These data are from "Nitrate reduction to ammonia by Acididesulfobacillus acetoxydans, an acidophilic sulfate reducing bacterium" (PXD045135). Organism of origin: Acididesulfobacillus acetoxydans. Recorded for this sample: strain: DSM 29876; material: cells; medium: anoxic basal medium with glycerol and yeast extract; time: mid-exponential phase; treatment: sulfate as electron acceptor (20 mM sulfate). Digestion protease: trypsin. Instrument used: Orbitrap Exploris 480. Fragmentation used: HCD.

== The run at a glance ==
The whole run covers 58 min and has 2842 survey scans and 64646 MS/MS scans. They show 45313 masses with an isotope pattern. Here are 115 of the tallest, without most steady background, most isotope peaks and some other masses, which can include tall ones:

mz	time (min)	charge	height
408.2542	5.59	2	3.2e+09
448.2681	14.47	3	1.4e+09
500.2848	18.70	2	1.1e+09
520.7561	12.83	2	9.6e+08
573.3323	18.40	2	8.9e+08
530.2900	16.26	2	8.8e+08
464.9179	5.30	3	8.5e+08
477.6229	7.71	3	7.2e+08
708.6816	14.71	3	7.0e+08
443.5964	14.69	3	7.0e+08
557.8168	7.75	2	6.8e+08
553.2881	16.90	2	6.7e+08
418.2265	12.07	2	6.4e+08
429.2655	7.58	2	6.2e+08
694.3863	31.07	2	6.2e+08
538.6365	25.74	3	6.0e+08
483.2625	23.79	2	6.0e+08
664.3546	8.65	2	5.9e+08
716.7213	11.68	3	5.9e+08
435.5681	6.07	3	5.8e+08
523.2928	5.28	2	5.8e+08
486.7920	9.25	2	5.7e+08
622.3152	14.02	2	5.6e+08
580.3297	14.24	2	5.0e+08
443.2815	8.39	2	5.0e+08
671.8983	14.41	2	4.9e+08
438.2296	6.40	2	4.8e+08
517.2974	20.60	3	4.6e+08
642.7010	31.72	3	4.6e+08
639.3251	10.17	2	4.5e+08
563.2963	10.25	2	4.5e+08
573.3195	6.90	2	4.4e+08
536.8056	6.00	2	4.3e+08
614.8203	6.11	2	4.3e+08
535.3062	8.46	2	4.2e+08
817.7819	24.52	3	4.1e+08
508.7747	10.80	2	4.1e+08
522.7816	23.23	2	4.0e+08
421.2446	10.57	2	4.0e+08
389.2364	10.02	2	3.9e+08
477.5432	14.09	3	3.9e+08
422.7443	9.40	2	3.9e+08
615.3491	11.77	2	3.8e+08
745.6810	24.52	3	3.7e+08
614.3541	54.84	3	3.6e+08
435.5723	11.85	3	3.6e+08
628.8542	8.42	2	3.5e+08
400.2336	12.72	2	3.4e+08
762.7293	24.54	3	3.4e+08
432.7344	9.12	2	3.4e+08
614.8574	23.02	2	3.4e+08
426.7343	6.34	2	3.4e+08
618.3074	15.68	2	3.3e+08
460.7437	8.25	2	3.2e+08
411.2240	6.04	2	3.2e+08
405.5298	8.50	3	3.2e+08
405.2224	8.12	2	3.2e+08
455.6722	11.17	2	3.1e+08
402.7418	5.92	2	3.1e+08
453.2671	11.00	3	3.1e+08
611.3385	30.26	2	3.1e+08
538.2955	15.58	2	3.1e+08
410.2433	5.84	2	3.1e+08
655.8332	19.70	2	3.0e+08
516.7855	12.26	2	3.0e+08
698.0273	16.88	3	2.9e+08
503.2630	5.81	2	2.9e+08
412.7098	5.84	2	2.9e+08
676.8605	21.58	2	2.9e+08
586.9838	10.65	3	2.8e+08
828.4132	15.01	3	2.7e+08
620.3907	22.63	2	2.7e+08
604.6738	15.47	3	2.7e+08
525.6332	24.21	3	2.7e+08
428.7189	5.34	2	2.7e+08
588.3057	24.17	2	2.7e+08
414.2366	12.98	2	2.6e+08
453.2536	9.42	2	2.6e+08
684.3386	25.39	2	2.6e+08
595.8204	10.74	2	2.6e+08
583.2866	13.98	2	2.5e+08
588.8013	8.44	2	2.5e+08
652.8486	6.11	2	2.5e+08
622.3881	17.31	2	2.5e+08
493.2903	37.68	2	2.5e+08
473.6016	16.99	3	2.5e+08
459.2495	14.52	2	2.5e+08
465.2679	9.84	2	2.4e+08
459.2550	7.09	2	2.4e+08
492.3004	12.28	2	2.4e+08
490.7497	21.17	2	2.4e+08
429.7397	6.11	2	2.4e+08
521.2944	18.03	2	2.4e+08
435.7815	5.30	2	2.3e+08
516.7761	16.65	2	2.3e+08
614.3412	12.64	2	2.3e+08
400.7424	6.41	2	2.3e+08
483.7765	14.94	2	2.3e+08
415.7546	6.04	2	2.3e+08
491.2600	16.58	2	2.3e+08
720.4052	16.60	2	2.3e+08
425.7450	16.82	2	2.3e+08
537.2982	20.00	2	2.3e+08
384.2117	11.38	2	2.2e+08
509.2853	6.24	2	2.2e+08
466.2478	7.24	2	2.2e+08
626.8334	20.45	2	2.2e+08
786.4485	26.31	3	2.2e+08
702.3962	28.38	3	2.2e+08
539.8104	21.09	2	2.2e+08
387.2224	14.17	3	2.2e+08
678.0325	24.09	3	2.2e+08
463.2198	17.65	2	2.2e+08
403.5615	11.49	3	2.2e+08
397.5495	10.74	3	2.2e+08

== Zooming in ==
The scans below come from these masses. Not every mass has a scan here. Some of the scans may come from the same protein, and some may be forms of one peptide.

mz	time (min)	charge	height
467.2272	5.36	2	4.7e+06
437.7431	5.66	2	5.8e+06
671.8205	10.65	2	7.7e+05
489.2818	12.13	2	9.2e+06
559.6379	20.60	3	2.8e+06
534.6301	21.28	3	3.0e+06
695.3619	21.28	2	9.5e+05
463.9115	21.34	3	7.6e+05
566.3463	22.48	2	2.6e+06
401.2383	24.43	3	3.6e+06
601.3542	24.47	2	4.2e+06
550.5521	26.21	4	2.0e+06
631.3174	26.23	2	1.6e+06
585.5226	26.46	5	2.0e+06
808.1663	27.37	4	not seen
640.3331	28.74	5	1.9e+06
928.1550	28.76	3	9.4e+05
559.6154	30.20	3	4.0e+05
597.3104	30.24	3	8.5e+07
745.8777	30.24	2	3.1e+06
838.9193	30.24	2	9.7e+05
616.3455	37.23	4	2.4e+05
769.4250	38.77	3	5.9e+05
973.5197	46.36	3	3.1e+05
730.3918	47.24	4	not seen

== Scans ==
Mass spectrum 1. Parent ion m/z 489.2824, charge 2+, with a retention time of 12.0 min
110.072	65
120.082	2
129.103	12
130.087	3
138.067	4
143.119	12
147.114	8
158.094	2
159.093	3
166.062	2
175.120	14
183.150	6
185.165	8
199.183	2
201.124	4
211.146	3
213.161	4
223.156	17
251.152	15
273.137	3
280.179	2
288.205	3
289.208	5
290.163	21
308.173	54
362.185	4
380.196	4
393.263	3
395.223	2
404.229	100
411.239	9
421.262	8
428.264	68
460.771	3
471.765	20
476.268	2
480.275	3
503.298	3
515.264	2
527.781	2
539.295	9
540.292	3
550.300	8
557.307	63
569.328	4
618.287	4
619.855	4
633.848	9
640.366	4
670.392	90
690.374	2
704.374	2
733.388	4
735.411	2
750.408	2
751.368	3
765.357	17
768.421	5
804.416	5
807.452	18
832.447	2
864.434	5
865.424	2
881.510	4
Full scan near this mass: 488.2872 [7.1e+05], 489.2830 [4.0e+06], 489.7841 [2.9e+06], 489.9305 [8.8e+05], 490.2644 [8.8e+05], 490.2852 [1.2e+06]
Peak identities: 175.12: y1, 428.26: y4, 557.31: y5, 670.39: y6, 807.45: y7, 404.23: y7 2+, 460.77: y8 2+, 308.17: b3, 421.26: b4, 550.30: b5, 704.37: b7, 158.09: y1-NH3, 411.24: y4-NH3, 539.30: y5-H2O, 395.22: y7-H2O 2+, 290.16: b3-H2O, 143.12: a2, 280.18: a3, 393.26: a4, 480.28: precursor-H2O 2+, 223.16: internal LH-CO, 251.15: internal LH, 362.19: internal HIE-H2O, 380.20: internal HIE, 110.07: imm. H
Best match: GLHIEPGVR
Posterior probability: 99%

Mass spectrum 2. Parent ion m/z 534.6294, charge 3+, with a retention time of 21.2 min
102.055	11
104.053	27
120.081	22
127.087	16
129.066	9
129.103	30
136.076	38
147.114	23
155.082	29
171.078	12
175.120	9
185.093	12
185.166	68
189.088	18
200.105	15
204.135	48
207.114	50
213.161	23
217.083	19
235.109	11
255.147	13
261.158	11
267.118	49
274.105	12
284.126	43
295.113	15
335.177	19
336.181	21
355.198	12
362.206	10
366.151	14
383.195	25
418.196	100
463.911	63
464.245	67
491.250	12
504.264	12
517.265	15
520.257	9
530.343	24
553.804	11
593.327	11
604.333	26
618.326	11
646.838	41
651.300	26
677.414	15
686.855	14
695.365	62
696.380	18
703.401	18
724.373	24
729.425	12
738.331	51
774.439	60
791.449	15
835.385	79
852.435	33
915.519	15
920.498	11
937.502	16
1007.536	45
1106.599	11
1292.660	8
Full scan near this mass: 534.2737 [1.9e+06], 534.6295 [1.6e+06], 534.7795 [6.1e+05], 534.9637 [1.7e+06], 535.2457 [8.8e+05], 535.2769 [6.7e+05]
Peak identities: 147.11: y1, 530.34: y4, 677.41: y5, 791.45: y6, 920.50: y7, 1007.54: y8, 504.26: y8 2+, 1106.60: y9, 553.80: y9 2+, 618.33: y10 2+, 1292.66: y11, 646.84: y11 2+, 695.37: y12 2+, 463.91: y12 3+, 213.16: b2, 129.10: y1-H2O, 774.44: y6-NH3, 686.86: y12-NH3 2+, 185.17: a2, 284.13: internal PGE, 383.20: internal VPGE, 102.06: imm. E, 120.08: imm. F, 464.25: y12 3+ 13C
Best match: LVPGEVSENFNIRK
Posterior probability: 99%
Probably mixed in: MYAVIETGGK/2 at m/z 534.78, with 204.14: y2, 261.16: y3, 295.11: b2, 362.21: y4, 366.15: b3, 491.25: y5, 604.33: y6, 703.40: y7, 937.50: y9

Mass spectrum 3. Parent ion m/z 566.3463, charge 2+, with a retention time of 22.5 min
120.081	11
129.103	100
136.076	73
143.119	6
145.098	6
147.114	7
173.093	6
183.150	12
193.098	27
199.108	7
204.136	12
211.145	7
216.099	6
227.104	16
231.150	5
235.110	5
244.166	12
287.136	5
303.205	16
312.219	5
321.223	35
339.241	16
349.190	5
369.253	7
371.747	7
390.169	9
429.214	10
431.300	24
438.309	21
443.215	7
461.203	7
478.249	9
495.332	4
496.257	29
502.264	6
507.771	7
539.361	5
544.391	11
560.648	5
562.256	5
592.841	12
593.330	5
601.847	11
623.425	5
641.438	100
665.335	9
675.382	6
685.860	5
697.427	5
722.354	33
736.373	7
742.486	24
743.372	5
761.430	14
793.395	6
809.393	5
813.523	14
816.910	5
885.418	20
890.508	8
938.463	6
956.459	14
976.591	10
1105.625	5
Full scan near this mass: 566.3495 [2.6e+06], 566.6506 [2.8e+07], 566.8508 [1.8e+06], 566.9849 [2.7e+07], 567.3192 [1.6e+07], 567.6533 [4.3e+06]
Peak identities: no assignments
Best match: not identified
A peptide near this m/z would explain some peaks: GYKFPEYATPIKVGK/3 at m/z 566.65, with 147.11: y1, 204.14: y2, 303.21: y3, 431.30: y4, 496.26: b4, 641.44: y6, 722.35: b6, 742.49: y7, 813.52: y8, 885.42: b7, 1105.63: y10

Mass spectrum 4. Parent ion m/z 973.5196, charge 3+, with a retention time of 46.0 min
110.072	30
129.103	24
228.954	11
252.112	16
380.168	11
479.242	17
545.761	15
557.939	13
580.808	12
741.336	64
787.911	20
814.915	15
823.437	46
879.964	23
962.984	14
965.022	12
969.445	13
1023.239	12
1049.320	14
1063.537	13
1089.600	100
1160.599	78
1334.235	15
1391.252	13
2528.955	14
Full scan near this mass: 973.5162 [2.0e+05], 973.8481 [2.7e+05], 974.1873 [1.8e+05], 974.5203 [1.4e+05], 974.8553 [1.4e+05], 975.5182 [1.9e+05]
Peak identities: 1063.54: y9, 1160.60: y10, 580.81: y10 2+, 1089.60: y19 2+, 1334.24: y23 2+, 1391.25: y24 2+, 252.11: b2, 380.17: b3, 479.24: b4, 741.34: b6, 787.91: b13 2+, 823.44: b14 2+, 879.96: b15 2+, 814.92: b14-NH3 2+, 110.07: imm. H
Best match: HNQVFDPPRELIQAIPGVEFVELDR
Posterior probability: 90%

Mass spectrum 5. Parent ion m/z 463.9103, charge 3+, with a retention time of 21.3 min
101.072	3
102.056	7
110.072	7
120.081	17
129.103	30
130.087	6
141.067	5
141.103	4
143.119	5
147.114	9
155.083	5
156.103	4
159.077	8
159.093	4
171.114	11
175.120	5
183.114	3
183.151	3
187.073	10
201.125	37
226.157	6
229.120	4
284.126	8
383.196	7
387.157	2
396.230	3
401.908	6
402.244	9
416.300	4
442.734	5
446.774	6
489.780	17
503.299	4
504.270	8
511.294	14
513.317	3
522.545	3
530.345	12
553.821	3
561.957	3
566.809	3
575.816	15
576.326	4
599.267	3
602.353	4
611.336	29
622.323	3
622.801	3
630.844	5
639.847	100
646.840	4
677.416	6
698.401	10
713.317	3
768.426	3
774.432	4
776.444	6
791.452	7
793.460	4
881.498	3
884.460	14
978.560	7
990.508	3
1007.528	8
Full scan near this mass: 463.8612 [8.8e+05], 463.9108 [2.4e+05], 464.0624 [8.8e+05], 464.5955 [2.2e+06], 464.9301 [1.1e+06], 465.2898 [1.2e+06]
Against scan 2, this peptide measures about 212.16 Da lighter. Recurring here: that scan's y1, y4, y5, y6, y8, y8 2+ and y11 2+.
Peak identities: 147.11: y1, 416.30: y3, 530.35: y4, 677.42: y5, 791.45: y6, 396.23: y6 2+, 1007.53: y8, 504.27: y8 2+, 646.84: y11 2+, 155.08: b2, 284.13: b3, 383.20: b4, 599.27: b6, 713.32: b7, 129.10: y1-H2O, 130.09: y1-NH3, 513.32: y4-NH3, 774.43: y6-NH3, 990.51: y8-NH3, 102.06: imm. E, 120.08: imm. F
Best match: PGEVSENFNIRK
Posterior probability: 99%

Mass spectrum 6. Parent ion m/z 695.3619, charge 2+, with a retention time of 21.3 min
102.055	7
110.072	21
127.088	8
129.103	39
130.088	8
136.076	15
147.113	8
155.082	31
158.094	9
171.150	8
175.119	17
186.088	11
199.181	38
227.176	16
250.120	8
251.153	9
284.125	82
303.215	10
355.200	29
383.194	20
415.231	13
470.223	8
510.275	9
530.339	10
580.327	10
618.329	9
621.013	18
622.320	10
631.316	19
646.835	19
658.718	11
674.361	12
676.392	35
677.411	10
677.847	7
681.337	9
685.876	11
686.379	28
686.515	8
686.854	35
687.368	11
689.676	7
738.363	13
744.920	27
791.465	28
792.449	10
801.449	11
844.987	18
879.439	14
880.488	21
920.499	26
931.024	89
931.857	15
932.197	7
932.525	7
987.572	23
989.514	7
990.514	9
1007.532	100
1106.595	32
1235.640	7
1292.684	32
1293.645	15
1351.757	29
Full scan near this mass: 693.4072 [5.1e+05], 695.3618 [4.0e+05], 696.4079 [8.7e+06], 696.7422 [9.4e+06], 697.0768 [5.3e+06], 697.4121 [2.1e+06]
The same neutral mass as scan 5, in a different charge state and at about the same time. Shared peaks include scan 5's b3, b4, y1, y4, y5, y6, y8 and y11 2+.
Peak identities: 147.11: y1, 303.22: y2, 530.34: y4, 677.41: y5, 791.47: y6, 920.50: y7, 1007.53: y8, 1106.60: y9, 1235.64: y10, 618.33: y10 2+, 646.84: y11 2+, 155.08: b2, 284.13: b3, 383.19: b4, 470.22: b5, 129.10: y1-H2O, 130.09: y1-NH3, 989.51: y8-H2O, 990.51: y8-NH3, 127.09: a2, 355.20: a4, 686.85: precursor-NH3 2+, 102.06: imm. E
Best match: PGEVSENFNIRK
Posterior probability: 99%

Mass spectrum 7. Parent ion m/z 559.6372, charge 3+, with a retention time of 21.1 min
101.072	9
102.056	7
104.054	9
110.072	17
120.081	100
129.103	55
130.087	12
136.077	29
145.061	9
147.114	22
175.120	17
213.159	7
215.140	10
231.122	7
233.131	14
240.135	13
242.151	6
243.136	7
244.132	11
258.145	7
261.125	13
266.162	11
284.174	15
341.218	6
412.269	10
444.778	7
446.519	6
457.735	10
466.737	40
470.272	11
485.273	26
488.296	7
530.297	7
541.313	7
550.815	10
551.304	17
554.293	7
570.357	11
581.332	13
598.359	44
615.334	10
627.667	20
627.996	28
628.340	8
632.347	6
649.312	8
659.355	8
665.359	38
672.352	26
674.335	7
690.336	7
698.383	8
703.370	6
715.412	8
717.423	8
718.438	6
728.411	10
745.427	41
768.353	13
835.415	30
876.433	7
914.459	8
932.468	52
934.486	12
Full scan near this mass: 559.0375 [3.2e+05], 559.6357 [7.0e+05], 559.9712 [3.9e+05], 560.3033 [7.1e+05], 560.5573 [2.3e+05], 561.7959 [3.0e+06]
Peak identities: 147.11: y1, 284.17: y2, 412.27: y3, 541.31: y4, 672.35: y5, 835.42: y6, 932.47: y7, 466.74: y7 2+, 258.15: b2, 485.27: b4, 598.36: b5, 745.43: b6, 129.10: y1-H2O, 130.09: y1-NH3, 266.16: y2-H2O, 914.46: y7-H2O, 457.74: y7-H2O 2+, 240.14: b2-H2O, 581.33: b5-NH3, 233.13: internal PY-CO, 261.13: internal PY, 341.22: internal NLL, 102.06: imm. E, 104.05: imm. M, 110.07: imm. H, 120.08: imm. F, 136.08: imm. Y
Best match: KENLLFPYMEKHK
Posterior probability: 99%

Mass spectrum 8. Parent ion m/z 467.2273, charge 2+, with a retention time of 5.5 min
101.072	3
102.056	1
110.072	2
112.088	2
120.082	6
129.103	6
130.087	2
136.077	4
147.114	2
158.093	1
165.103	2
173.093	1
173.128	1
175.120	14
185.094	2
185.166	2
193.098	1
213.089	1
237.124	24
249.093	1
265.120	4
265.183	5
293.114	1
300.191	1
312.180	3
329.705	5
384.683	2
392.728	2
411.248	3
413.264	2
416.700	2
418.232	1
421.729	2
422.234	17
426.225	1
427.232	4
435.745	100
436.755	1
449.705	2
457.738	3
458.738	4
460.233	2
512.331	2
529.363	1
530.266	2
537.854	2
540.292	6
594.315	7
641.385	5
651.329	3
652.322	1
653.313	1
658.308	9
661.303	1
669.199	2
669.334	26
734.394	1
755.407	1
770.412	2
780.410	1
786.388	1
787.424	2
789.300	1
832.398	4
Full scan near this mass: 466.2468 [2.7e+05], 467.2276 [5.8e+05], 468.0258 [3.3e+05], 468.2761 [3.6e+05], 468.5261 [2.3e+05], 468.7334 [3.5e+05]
Peak identities: 175.12: y1, 312.18: y2, 411.25: y3, 540.29: y4, 669.33: y5, 832.40: y6, 416.70: y6 2+, 265.12: b2, 158.09: y1-NH3, 651.33: y5-H2O, 237.12: a2, 102.06: imm. E, 110.07: imm. H, 112.09: imm. R-NH3, 136.08: imm. Y
Best match: TYEEVHR
Posterior probability: 99%

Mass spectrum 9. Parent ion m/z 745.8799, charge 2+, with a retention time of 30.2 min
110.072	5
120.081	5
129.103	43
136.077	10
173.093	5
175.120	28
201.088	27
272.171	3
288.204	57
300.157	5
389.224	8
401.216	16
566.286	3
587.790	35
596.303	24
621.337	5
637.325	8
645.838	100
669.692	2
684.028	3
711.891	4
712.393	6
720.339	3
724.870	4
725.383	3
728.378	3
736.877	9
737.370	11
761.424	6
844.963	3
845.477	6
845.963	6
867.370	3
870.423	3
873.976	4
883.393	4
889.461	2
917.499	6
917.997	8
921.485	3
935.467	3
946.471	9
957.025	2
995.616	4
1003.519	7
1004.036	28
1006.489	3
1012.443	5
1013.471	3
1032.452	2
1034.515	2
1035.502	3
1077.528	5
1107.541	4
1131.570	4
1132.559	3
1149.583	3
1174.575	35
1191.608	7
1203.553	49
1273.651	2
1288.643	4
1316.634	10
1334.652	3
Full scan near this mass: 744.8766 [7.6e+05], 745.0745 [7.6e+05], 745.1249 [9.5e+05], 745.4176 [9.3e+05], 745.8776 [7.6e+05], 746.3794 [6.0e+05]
Peak identities: 175.12: y1, 288.20: y2, 621.34: y5, 389.22: y6 2+, 1191.61: y10, 596.30: y10 2+, 645.84: y11 2+, 201.09: b2, 300.16: b3, 870.42: b8, 1203.55: b11, 1316.63: b12, 889.46: y7-NH3, 946.47: y8-NH3, 1077.53: y9-NH3, 1174.58: y10-NH3, 587.79: y10-NH3 2+, 1273.65: y11-NH3, 637.33: y11-NH3 2+, 173.09: a2, 1288.64: a12, 736.88: precursor-H2O 2+, 737.37: precursor-NH3 2+, 120.08: imm. F
Best match: AEVPMGERFGELR
Posterior probability: 99%

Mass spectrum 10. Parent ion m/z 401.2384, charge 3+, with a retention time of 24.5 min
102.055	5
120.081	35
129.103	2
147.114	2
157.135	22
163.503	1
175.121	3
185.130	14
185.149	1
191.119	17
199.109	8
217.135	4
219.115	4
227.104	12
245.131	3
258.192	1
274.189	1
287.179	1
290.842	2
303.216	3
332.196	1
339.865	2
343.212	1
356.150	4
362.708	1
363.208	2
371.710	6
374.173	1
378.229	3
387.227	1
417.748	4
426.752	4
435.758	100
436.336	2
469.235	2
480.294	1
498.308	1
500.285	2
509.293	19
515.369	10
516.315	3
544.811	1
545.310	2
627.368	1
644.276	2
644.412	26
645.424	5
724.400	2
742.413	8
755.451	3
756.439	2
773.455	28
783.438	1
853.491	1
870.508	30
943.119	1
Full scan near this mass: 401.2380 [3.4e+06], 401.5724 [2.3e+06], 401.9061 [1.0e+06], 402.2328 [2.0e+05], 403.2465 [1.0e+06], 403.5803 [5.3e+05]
Peak identities: 147.11: y1, 303.22: y2, 515.37: y4, 644.41: y5, 773.46: y6, 387.23: y6 2+, 870.51: y7, 435.76: y7 2+, 290.84: y7 3+, 509.29: y8 2+, 339.87: y8 3+, 544.81: y9 2+, 185.13: b2, 332.20: b3, 129.10: y1-H2O, 755.45: y6-H2O, 378.23: y6-H2O 2+, 426.75: y7-H2O 2+, 500.29: y8-H2O 2+, 157.14: a2, 191.12: internal AF-CO, 199.11: internal PE-CO, 217.14: internal FP-CO, 219.12: internal AF, 227.10: internal PE, 245.13: internal FP, 356.15: internal PEE, 374.17: internal FPE, 469.24: internal PEEL, 498.31: internal ELVR, 724.40: internal PEELVR, 102.06: imm. E, 120.08: imm. F, 545.31: y9 2+ 13C
Best match: LAFPEELVRK
Posterior probability: 99%

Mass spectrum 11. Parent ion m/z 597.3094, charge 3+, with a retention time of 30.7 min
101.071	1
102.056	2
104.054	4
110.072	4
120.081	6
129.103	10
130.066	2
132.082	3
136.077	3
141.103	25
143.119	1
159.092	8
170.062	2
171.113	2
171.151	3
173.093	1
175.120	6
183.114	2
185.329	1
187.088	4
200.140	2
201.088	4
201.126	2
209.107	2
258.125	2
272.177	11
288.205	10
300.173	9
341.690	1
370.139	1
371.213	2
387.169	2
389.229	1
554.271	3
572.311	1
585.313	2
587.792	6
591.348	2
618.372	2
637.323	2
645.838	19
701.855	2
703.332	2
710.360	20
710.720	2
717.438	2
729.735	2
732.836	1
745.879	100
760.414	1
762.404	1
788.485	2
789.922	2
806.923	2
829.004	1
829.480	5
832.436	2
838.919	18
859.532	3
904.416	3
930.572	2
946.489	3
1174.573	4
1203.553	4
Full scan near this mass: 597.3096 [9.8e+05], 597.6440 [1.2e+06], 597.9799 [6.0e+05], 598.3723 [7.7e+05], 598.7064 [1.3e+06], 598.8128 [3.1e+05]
Against scan 9, the neutral mass is about 299.16 Da heavier. The two peak together, so the shorter may have broken off the longer in the ion source. Shared peaks include that scan's y1, y2, y6 2+ and y11 2+. Shifted by that mass, divided by the ion's charge: that scan's y10 2+ to 745.88 (y13 2+ here).
Peak identities: 175.12: y1, 288.21: y2, 389.23: y6 2+, 645.84: y11 2+, 710.36: y12 2+, 745.88: y13 2+, 838.92: y14 2+, 300.17: b2, 371.21: b3, 760.41: y6-NH3, 946.49: y8-NH3, 1174.57: y10-NH3, 587.79: y10-NH3 2+, 637.32: y11-NH3 2+, 272.18: a2, 173.09: internal AE-CO, 201.09: internal AE, 258.13: internal WA, 387.17: internal WAE, 102.06: imm. E, 104.05: imm. M, 120.08: imm. F, 159.09: imm. W
Best match: IWAEVPMGERFGELR
Posterior probability: 99%

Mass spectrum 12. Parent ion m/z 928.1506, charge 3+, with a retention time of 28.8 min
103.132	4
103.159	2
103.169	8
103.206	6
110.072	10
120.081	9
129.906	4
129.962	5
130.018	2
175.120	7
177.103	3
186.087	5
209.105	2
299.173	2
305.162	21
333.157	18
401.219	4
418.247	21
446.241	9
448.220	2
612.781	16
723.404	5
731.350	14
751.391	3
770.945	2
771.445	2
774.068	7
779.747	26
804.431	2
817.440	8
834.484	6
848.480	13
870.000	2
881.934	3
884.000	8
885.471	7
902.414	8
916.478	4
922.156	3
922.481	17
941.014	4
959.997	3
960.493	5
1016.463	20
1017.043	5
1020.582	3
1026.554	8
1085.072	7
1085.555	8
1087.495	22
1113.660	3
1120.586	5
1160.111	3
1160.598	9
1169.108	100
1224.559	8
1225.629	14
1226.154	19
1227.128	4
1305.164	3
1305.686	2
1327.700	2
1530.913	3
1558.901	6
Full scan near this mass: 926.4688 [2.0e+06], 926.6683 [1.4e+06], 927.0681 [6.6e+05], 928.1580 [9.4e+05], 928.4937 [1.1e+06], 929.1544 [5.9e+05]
Peak identities: 175.12: y1, 448.22: y4, 731.35: y6, 902.41: y8, 1016.46: y9, 1087.50: y10, 1224.56: y11, 612.78: y11 2+, 881.93: y17 2+, 960.00: y18 2+, 1085.07: y20 2+, 1120.59: y21 2+, 1169.11: y22 2+, 1327.70: y25 2+, 885.47: y25 3+, 186.09: b3, 333.16: b4, 446.24: b5, 751.39: b8, 1020.58: b10, 723.40: b15 2+, 1558.90: b16, 848.48: b17 2+, 884.00: b18 2+, 941.01: b19 2+, 1026.55: b21 2+, 1160.11: y22-H2O 2+, 1160.60: y22-NH3 2+, 770.95: b16-H2O 2+, 771.45: b16-NH3 2+, 305.16: a4, 418.25: a5, 922.16: precursor-H2O 3+, 922.48: precursor-NH3 3+, 209.11: internal AH, 110.07: imm. H, 120.08: imm. F, 960.49: y18 2+ 13C
Best match: GAGFLPAHLRPIAGSLHANGNPWSGER
Posterior probability: 99%

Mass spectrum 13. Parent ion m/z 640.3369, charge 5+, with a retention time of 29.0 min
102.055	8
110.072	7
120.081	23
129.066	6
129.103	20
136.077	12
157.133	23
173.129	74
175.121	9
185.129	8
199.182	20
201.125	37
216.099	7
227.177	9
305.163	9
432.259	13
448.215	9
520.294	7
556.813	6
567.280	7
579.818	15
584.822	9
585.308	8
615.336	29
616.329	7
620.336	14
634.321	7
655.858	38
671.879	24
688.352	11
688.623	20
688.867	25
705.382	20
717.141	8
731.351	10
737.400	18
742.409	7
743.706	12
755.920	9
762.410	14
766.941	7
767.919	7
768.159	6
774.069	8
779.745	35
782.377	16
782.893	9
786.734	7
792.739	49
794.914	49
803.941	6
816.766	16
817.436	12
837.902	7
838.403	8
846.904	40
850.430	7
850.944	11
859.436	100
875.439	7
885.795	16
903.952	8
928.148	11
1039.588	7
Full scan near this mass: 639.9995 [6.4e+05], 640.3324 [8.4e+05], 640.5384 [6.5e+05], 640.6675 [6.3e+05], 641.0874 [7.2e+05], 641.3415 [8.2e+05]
Relative to scan 12, this peptide measures about 415.22 Da heavier. The two peak together, so the shorter may have broken off the longer in the ion source. Recurring here: that scan's y1, y4 and y6.
Peak identities: 175.12: y1, 448.22: y4, 731.35: y6, 779.75: y22 3+, 817.44: y23 3+, 928.15: y27 3+, 216.10: b2, 102.06: imm. E, 110.07: imm. H, 120.08: imm. F
Best match: NTTVGAGFLPAHLRPIAGSLHANGNPWSGER
Posterior probability: 60%
Other possibilities: none of these - 40%

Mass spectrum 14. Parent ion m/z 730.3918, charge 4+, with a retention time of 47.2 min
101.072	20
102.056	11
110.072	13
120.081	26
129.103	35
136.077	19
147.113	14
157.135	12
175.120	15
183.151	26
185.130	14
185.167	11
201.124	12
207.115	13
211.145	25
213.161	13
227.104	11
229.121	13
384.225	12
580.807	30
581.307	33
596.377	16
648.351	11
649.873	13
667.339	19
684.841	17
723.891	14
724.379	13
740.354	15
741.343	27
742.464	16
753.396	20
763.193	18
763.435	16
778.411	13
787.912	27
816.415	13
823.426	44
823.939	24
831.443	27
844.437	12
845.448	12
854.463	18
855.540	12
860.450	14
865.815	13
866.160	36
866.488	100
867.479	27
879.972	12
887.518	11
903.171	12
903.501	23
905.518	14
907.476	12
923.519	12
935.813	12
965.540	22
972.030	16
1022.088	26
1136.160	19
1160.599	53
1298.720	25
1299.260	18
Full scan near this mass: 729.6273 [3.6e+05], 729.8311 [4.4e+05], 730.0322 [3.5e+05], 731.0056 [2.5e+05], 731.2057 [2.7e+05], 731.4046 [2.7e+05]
The same neutral mass as scan 4, at another charge. The peaks in common include that scan's b6, b13 2+, b14 2+, b15 2+, y10 and y10 2+.
Peak identities: 175.12: y1, 778.41: y6, 1160.60: y10, 580.81: y10 2+, 741.34: b6, 667.34: b11 2+, 723.89: b12 2+, 787.91: b13 2+, 823.43: b14 2+, 879.97: b15 2+, 101.07: imm. Q, 102.06: imm. E, 110.07: imm. H, 120.08: imm. F, 581.31: y10 2+ 13C
Best match: HNQVFDPPRELIQAIPGVEFVELDR
Posterior probability: 90%

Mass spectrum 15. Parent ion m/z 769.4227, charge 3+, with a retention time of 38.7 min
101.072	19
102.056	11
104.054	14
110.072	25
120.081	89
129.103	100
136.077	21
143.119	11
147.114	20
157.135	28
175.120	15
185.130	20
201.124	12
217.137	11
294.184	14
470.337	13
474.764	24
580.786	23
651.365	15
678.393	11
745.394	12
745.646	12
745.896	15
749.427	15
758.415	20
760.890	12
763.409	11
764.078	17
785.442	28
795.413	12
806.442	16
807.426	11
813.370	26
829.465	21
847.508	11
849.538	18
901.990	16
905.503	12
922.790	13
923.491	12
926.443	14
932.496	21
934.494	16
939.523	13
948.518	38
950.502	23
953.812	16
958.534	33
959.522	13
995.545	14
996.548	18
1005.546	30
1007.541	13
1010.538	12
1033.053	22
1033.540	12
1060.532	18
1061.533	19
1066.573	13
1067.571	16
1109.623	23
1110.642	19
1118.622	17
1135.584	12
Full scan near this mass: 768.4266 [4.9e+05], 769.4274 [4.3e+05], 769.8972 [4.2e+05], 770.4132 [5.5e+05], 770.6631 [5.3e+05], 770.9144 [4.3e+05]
Peak identities: 147.11: y1, 294.18: y2, 749.43: y6, 806.44: y7, 1005.55: y9, 1118.62: y10, 1033.05: y18 2+, 1060.53: b9, 651.37: b11 2+, 950.50: b17 2+, 129.10: y1-H2O, 101.07: imm. Q, 102.06: imm. E, 120.08: imm. F, 1061.53: b9 13C
Best match: KLGDEELFQKLAQGNIDLFK
Posterior probability: 99%

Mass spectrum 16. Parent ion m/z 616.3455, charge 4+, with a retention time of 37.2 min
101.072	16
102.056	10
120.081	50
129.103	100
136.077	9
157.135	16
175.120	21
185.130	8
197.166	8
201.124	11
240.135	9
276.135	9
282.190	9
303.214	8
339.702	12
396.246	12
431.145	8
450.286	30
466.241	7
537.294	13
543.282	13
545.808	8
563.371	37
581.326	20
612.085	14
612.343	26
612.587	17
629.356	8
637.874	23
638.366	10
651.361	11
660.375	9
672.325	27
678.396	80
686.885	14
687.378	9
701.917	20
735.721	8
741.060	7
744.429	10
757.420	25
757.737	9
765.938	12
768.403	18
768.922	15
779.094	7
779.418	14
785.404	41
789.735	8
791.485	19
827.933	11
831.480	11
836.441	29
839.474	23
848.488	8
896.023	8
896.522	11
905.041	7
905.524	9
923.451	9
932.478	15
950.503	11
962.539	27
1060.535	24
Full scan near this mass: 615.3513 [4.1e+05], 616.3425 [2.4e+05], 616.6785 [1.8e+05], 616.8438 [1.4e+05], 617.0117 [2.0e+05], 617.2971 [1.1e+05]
Against scan 15, the neutral mass is about 156.11 Da heavier. Recurring here: scan 15's b9, b11 2+ and b17 2+. Shifted by that mass: that scan's y1 to 303.21 (y2 here), y2 to 450.29 (y3 here), y6 to 905.52 (y7 here), y7 to 962.54 (y8 here).
Peak identities: 175.12: y1, 303.21: y2, 450.29: y3, 563.37: y4, 282.19: y4 2+, 678.40: y5, 339.70: y5 2+, 791.49: y6, 396.25: y6 2+, 905.52: y7, 962.54: y8, 545.81: y9 2+, 581.33: y10 2+, 637.87: y11 2+, 701.92: y12 2+, 765.94: y13 2+, 839.47: y14 2+, 896.02: y15 2+, 741.06: y19 3+, 543.28: b5, 672.33: b6, 785.40: b7, 932.48: b8, 1060.54: b9, 651.36: b11 2+, 686.89: b12 2+, 779.42: b14 2+, 836.44: b15 2+, 950.50: b17 2+, 660.38: y5-H2O, 537.29: y9-NH3 2+, 629.36: y11-NH3 2+, 757.42: y13-NH3 2+, 827.93: b15-NH3 2+, 612.09: precursor-NH3 4+, 157.14: internal LA-CO, 185.13: internal LA, 276.14: internal FQ, 431.15: internal GDEE, 101.07: imm. Q, 102.06: imm. E, 120.08: imm. F, 896.52: y15 2+ 13C
Best match: KLGDEELFQKLAQGNIDLFKR
Posterior probability: 99%

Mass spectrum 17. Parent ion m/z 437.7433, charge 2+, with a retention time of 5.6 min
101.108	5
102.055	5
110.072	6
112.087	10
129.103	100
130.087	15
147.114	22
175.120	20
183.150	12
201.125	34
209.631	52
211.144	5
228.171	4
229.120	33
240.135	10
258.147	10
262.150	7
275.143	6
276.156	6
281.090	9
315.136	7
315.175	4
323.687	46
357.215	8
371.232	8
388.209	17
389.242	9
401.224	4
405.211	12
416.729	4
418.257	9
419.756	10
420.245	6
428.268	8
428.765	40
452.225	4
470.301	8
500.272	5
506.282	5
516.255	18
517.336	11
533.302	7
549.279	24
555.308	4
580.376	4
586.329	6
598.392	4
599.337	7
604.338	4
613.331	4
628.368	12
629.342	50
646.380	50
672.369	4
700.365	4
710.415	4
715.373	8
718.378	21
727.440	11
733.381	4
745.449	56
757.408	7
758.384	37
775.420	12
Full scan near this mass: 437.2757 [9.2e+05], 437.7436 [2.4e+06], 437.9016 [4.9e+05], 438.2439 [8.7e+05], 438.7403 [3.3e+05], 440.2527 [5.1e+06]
Peak identities: 175.12: y1, 262.15: y2, 418.26: y3, 323.69: y5 2+, 775.42: y6, 388.21: y6 2+, 229.12: b2, 613.33: b5, 700.37: b6, 401.22: y3-NH3, 516.26: y4-NH3, 629.34: y5-NH3, 315.18: y5-NH3 2+, 757.41: y6-H2O, 758.38: y6-NH3, 201.13: a2, 672.37: a6, 102.06: imm. E, 112.09: imm. R-NH3
Best match: VELDRSR
Posterior probability: 95%

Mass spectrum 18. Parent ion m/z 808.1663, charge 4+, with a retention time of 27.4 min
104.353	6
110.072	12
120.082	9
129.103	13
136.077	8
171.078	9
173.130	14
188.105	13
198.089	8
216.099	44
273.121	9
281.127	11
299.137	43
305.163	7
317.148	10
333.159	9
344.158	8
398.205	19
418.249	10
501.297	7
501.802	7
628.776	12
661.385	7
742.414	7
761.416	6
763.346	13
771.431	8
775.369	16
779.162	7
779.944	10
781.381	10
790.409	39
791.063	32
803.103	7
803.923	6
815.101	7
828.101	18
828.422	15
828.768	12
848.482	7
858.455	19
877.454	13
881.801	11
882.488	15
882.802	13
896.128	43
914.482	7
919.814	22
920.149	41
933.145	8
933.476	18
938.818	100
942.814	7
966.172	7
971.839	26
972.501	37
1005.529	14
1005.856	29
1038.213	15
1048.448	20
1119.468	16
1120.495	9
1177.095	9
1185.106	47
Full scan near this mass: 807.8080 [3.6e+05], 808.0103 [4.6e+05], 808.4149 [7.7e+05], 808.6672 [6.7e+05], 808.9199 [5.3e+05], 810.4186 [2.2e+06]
Peak identities: 763.35: y6, 1048.45: y9, 1119.47: y10, 628.78: y11 2+, 1185.11: y22 2+, 790.41: y22 3+, 828.10: y23 3+, 896.13: y25 3+, 919.81: y26 3+, 938.82: y27 3+, 971.84: y28 3+, 1005.53: y29 3+, 216.10: b2, 317.15: b3, 344.16: y3-NH3, 198.09: b2-H2O, 299.14: b3-H2O, 398.21: b4-H2O, 188.11: a2, 803.92: precursor-NH3 4+, 333.16: internal GAGF, 110.07: imm. H, 120.08: imm. F, 920.15: y26 3+ 13C, 1005.86: y29 3+ 13C
Best match: NTTVGAGFLPAHLRPIAGSLHANGNPW[Dioxidation]SGER
Posterior probability: 35%
Other possibilities: none of these - 65%

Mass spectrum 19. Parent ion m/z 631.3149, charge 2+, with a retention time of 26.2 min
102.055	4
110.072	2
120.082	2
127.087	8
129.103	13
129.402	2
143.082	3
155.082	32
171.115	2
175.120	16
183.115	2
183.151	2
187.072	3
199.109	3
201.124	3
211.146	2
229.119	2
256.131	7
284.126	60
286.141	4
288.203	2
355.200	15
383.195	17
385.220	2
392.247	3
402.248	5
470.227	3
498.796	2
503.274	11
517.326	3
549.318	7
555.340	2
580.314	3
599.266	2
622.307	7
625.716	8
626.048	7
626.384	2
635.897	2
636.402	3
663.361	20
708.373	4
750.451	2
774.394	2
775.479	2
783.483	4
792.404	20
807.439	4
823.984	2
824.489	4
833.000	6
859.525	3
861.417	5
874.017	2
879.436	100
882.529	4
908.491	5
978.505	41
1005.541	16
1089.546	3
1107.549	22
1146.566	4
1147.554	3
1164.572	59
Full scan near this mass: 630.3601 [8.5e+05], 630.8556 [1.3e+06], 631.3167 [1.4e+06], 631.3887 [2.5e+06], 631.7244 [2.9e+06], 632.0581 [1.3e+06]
Against scan 5, the neutral mass is about 128.09 Da lighter. Shared peaks include scan 5's b2, b3, b4 and b6. Moved by the same mass: scan 5's y3 to 288.20 (y2 here), y4 to 402.25 (y3 here), y5 to 549.32 (y4 here), y6 to 663.36 (y5 here), y8 to 879.44 (y7 here).
Peak identities: 175.12: y1, 288.20: y2, 402.25: y3, 549.32: y4, 663.36: y5, 792.40: y6, 879.44: y7, 978.51: y8, 1107.55: y9, 1164.57: y10, 155.08: b2, 284.13: b3, 383.20: b4, 470.23: b5, 599.27: b6, 385.22: y3-NH3, 774.39: y6-H2O, 1089.55: y9-H2O, 1146.57: y10-H2O, 1147.55: y10-NH3, 127.09: a2, 256.13: a3, 355.20: a4, 622.31: precursor-H2O 2+, 187.07: internal GE, 201.12: internal EV-CO, 229.12: internal EV, 286.14: internal GEV, 102.06: imm. E, 120.08: imm. F
Best match: PGEVSENFNIR
Posterior probability: 99%

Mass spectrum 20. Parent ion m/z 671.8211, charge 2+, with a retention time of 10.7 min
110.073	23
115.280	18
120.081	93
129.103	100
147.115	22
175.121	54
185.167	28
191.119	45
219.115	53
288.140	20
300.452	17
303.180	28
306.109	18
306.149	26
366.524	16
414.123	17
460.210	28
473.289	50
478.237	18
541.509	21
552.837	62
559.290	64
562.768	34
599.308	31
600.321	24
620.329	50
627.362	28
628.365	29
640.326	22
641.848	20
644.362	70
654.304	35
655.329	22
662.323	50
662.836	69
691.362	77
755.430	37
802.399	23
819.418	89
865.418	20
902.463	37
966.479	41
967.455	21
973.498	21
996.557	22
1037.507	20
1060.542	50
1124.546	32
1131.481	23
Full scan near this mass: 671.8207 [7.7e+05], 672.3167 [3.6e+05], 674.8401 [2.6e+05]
Peak identities: 175.12: y1, 303.18: y2, 473.29: y4, 620.33: y5, 691.36: y6, 819.42: y7, 1037.51: y9, 1124.55: y10, 562.77: y10 2+, 219.12: b2, 306.15: b3, 627.36: y6-CH4SO, 802.40: y7-NH3, 902.46: y8-CH4SO, 973.50: y9-CH4SO, 288.14: b3-H2O, 191.12: a2, 120.08: imm. F
Best match: FASAM[Oxidation]QAM[Oxidation]GIQR
Posterior probability: 99%

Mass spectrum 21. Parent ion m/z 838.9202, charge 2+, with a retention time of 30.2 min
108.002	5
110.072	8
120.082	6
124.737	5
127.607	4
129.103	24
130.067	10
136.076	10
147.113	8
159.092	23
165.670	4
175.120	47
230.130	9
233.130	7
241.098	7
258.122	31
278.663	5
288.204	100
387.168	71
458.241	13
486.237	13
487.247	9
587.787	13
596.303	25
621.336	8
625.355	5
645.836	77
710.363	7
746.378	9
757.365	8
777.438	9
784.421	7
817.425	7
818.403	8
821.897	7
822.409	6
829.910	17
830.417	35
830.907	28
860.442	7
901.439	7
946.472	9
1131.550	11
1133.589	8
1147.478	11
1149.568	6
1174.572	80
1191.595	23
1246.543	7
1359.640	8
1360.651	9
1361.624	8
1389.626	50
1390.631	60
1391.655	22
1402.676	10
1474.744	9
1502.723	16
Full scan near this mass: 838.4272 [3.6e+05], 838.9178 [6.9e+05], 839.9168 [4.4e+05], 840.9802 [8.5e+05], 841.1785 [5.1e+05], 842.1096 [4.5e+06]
Compared with scan 11, this peptide measures about 113.08 Da lighter. The two peak together, so the shorter may have broken off the longer in the ion source. Shared peaks include scan 11's y1, y2, y11 2+ and y12 2+.
Peak identities: 175.12: y1, 288.20: y2, 621.34: y5, 777.44: y6, 1191.60: y10, 596.30: y10 2+, 645.84: y11 2+, 710.36: y12 2+, 258.12: b2, 387.17: b3, 486.24: b4, 1389.63: b12, 1502.72: b13, 946.47: y8-NH3, 1174.57: y10-NH3, 587.79: y10-NH3 2+, 1402.68: y12-NH3, 230.13: a2, 458.24: a4, 829.91: precursor-H2O 2+, 120.08: imm. F, 159.09: imm. W, 1390.63: b12 13C
Best match: WAEVPMGERFGELR
Posterior probability: 99%

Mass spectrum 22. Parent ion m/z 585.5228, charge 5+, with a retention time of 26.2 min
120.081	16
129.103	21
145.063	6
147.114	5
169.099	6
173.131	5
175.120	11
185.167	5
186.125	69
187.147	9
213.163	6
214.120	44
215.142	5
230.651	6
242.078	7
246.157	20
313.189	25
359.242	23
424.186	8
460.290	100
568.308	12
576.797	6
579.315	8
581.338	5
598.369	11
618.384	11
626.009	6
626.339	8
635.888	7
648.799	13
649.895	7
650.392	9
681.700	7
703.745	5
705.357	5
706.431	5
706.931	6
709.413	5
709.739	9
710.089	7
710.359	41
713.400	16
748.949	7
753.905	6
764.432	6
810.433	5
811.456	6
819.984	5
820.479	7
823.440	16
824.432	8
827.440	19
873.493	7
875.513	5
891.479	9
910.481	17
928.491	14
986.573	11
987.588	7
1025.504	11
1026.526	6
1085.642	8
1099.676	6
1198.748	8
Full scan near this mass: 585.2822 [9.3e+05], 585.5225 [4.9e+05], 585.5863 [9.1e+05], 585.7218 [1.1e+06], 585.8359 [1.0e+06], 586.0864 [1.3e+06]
Peak identities: no assignments
Best match: not identified

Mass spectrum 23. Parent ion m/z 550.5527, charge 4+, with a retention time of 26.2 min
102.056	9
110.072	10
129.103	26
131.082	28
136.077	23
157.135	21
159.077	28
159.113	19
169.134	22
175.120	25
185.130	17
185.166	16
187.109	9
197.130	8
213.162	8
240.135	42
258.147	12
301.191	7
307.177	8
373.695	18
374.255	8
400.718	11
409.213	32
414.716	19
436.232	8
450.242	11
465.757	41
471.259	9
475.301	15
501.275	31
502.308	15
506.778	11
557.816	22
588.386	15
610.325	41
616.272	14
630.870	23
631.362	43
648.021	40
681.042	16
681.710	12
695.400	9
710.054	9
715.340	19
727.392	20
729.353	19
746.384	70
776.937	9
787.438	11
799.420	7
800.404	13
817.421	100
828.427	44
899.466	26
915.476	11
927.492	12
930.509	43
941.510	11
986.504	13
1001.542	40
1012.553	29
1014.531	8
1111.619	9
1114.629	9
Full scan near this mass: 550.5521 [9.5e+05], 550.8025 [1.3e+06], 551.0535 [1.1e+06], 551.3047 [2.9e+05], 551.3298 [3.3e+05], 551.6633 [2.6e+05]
Peak identities: 175.12: y1, 374.26: y3, 502.31: y4, 631.36: y5, 746.38: y6, 373.70: y6 2+, 817.42: y7, 409.21: y7 2+, 930.51: y8, 465.76: y8 2+, 1001.54: y9, 501.28: y9 2+, 1114.63: y10, 557.82: y10 2+, 610.33: y16 3+, 648.02: y17 3+, 681.04: y18 3+, 710.05: y19 3+, 159.08: b2, 258.15: b3, 986.50: b9, 307.18: y5-H2O 2+, 729.35: y6-NH3, 1012.55: y18-NH3 2+, 240.14: b3-H2O, 131.08: a2, 157.14: internal LA-CO, 159.11: internal SV-CO, 185.13: internal LA, 185.17: internal VL-CO, 187.11: internal SV, 213.16: internal VL, 102.06: imm. E
Best match: ASVLSERNEVLALADEQAKR
Posterior probability: 99%

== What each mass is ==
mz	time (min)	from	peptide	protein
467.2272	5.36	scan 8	TYEEVHR	AMP-dependent synthetase/ligase (A0A8S0WGT2)
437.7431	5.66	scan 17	VELDRSR	4Fe-4S ferredoxin-type, iron-sulphur binding domain protein (A0A8S0W6G6)
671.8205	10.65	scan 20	FASAM[Oxidation]QAM[Oxidation]GIQR	AMP-dependent synthetase/ligase (A0A8S0WGT2)
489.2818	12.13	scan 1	GLHIEPGVR	Methionine biosynthesis MetW (A0A8S0WVG6)
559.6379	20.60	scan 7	KENLLFPYMEKHK	Hemerythrin HHE cation binding domain protein (A0A8S0WLN5)
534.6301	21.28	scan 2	LVPGEVSENFNIRK	4Fe-4S ferredoxin-type, iron-sulphur binding domain protein (A0A8S0W6G6)
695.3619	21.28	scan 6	PGEVSENFNIRK	4Fe-4S ferredoxin-type, iron-sulphur binding domain protein (A0A8S0W6G6)
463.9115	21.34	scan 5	PGEVSENFNIRK	4Fe-4S ferredoxin-type, iron-sulphur binding domain protein (A0A8S0W6G6)
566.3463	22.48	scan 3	not assigned	-
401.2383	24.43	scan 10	LAFPEELVRK	4Fe-4S ferredoxin-type, iron-sulphur binding domain protein (A0A8S0W6G6)
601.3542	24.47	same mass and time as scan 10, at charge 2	LAFPEELVRK	4Fe-4S ferredoxin-type, iron-sulphur binding domain protein (A0A8S0W6G6)
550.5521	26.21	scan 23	ASVLSERNEVLALADEQAKR	Methionine biosynthesis MetW (A0A8S0WVG6)
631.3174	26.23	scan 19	PGEVSENFNIR	4Fe-4S ferredoxin-type, iron-sulphur binding domain protein (A0A8S0W6G6)
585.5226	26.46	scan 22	not assigned	-
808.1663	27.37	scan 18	NTTVGAGFLPAHLRPIAGSLHANGNPW[Dioxidation]SGER (only a guess)	4Fe-4S ferredoxin-type, iron-sulphur binding domain protein (A0A8S0W6G6), if the peptide is right
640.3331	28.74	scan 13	NTTVGAGFLPAHLRPIAGSLHANGNPWSGER (uncertain)	4Fe-4S ferredoxin-type, iron-sulphur binding domain protein (A0A8S0W6G6), if the peptide is right
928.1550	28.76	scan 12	GAGFLPAHLRPIAGSLHANGNPWSGER	4Fe-4S ferredoxin-type, iron-sulphur binding domain protein (A0A8S0W6G6)
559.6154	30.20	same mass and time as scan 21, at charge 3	WAEVPMGERFGELR	4Fe-4S ferredoxin-type, iron-sulphur binding domain protein (A0A8S0W6G6)
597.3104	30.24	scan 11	IWAEVPMGERFGELR	4Fe-4S ferredoxin-type, iron-sulphur binding domain protein (A0A8S0W6G6)
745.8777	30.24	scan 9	AEVPMGERFGELR	4Fe-4S ferredoxin-type, iron-sulphur binding domain protein (A0A8S0W6G6)
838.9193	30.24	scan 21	WAEVPMGERFGELR	4Fe-4S ferredoxin-type, iron-sulphur binding domain protein (A0A8S0W6G6)
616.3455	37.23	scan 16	KLGDEELFQKLAQGNIDLFKR	4Fe-4S ferredoxin-type, iron-sulphur binding domain protein (A0A8S0W6G6)
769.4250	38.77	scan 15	KLGDEELFQKLAQGNIDLFK	4Fe-4S ferredoxin-type, iron-sulphur binding domain protein (A0A8S0W6G6)
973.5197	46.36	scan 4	HNQVFDPPRELIQAIPGVEFVELDR	4Fe-4S ferredoxin-type, iron-sulphur binding domain protein (A0A8S0W6G6)
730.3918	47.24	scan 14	HNQVFDPPRELIQAIPGVEFVELDR	4Fe-4S ferredoxin-type, iron-sulphur binding domain protein (A0A8S0W6G6)

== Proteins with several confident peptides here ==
- Scans 1 and 23: 2 peptides of Methionine biosynthesis MetW (DEACI_0197, A0A8S0WVG6). These scans cover residues 226-245 and 268-276 of its 518 residues.
- Scans 2, 4, 5, 6, 9, 10, 11, 12, 14, 15, 16, 17, 19 and 21: 12 peptides of 4Fe-4S ferredoxin-type, iron-sulphur binding domain protein (DEACI_0458, A0A8S0W6G6). These scans cover residues 40-53, 103-129, 198-218, 264-273, 285-311 and 324-338 of its 390 residues. Scans 13 and 18 may belong here too.
- Scans 8 and 20: 2 peptides of AMP-dependent synthetase/ligase (DEACI_2845, A0A8S0WGT2). These scans cover residues 10-16 and 69-80 of its 552 residues.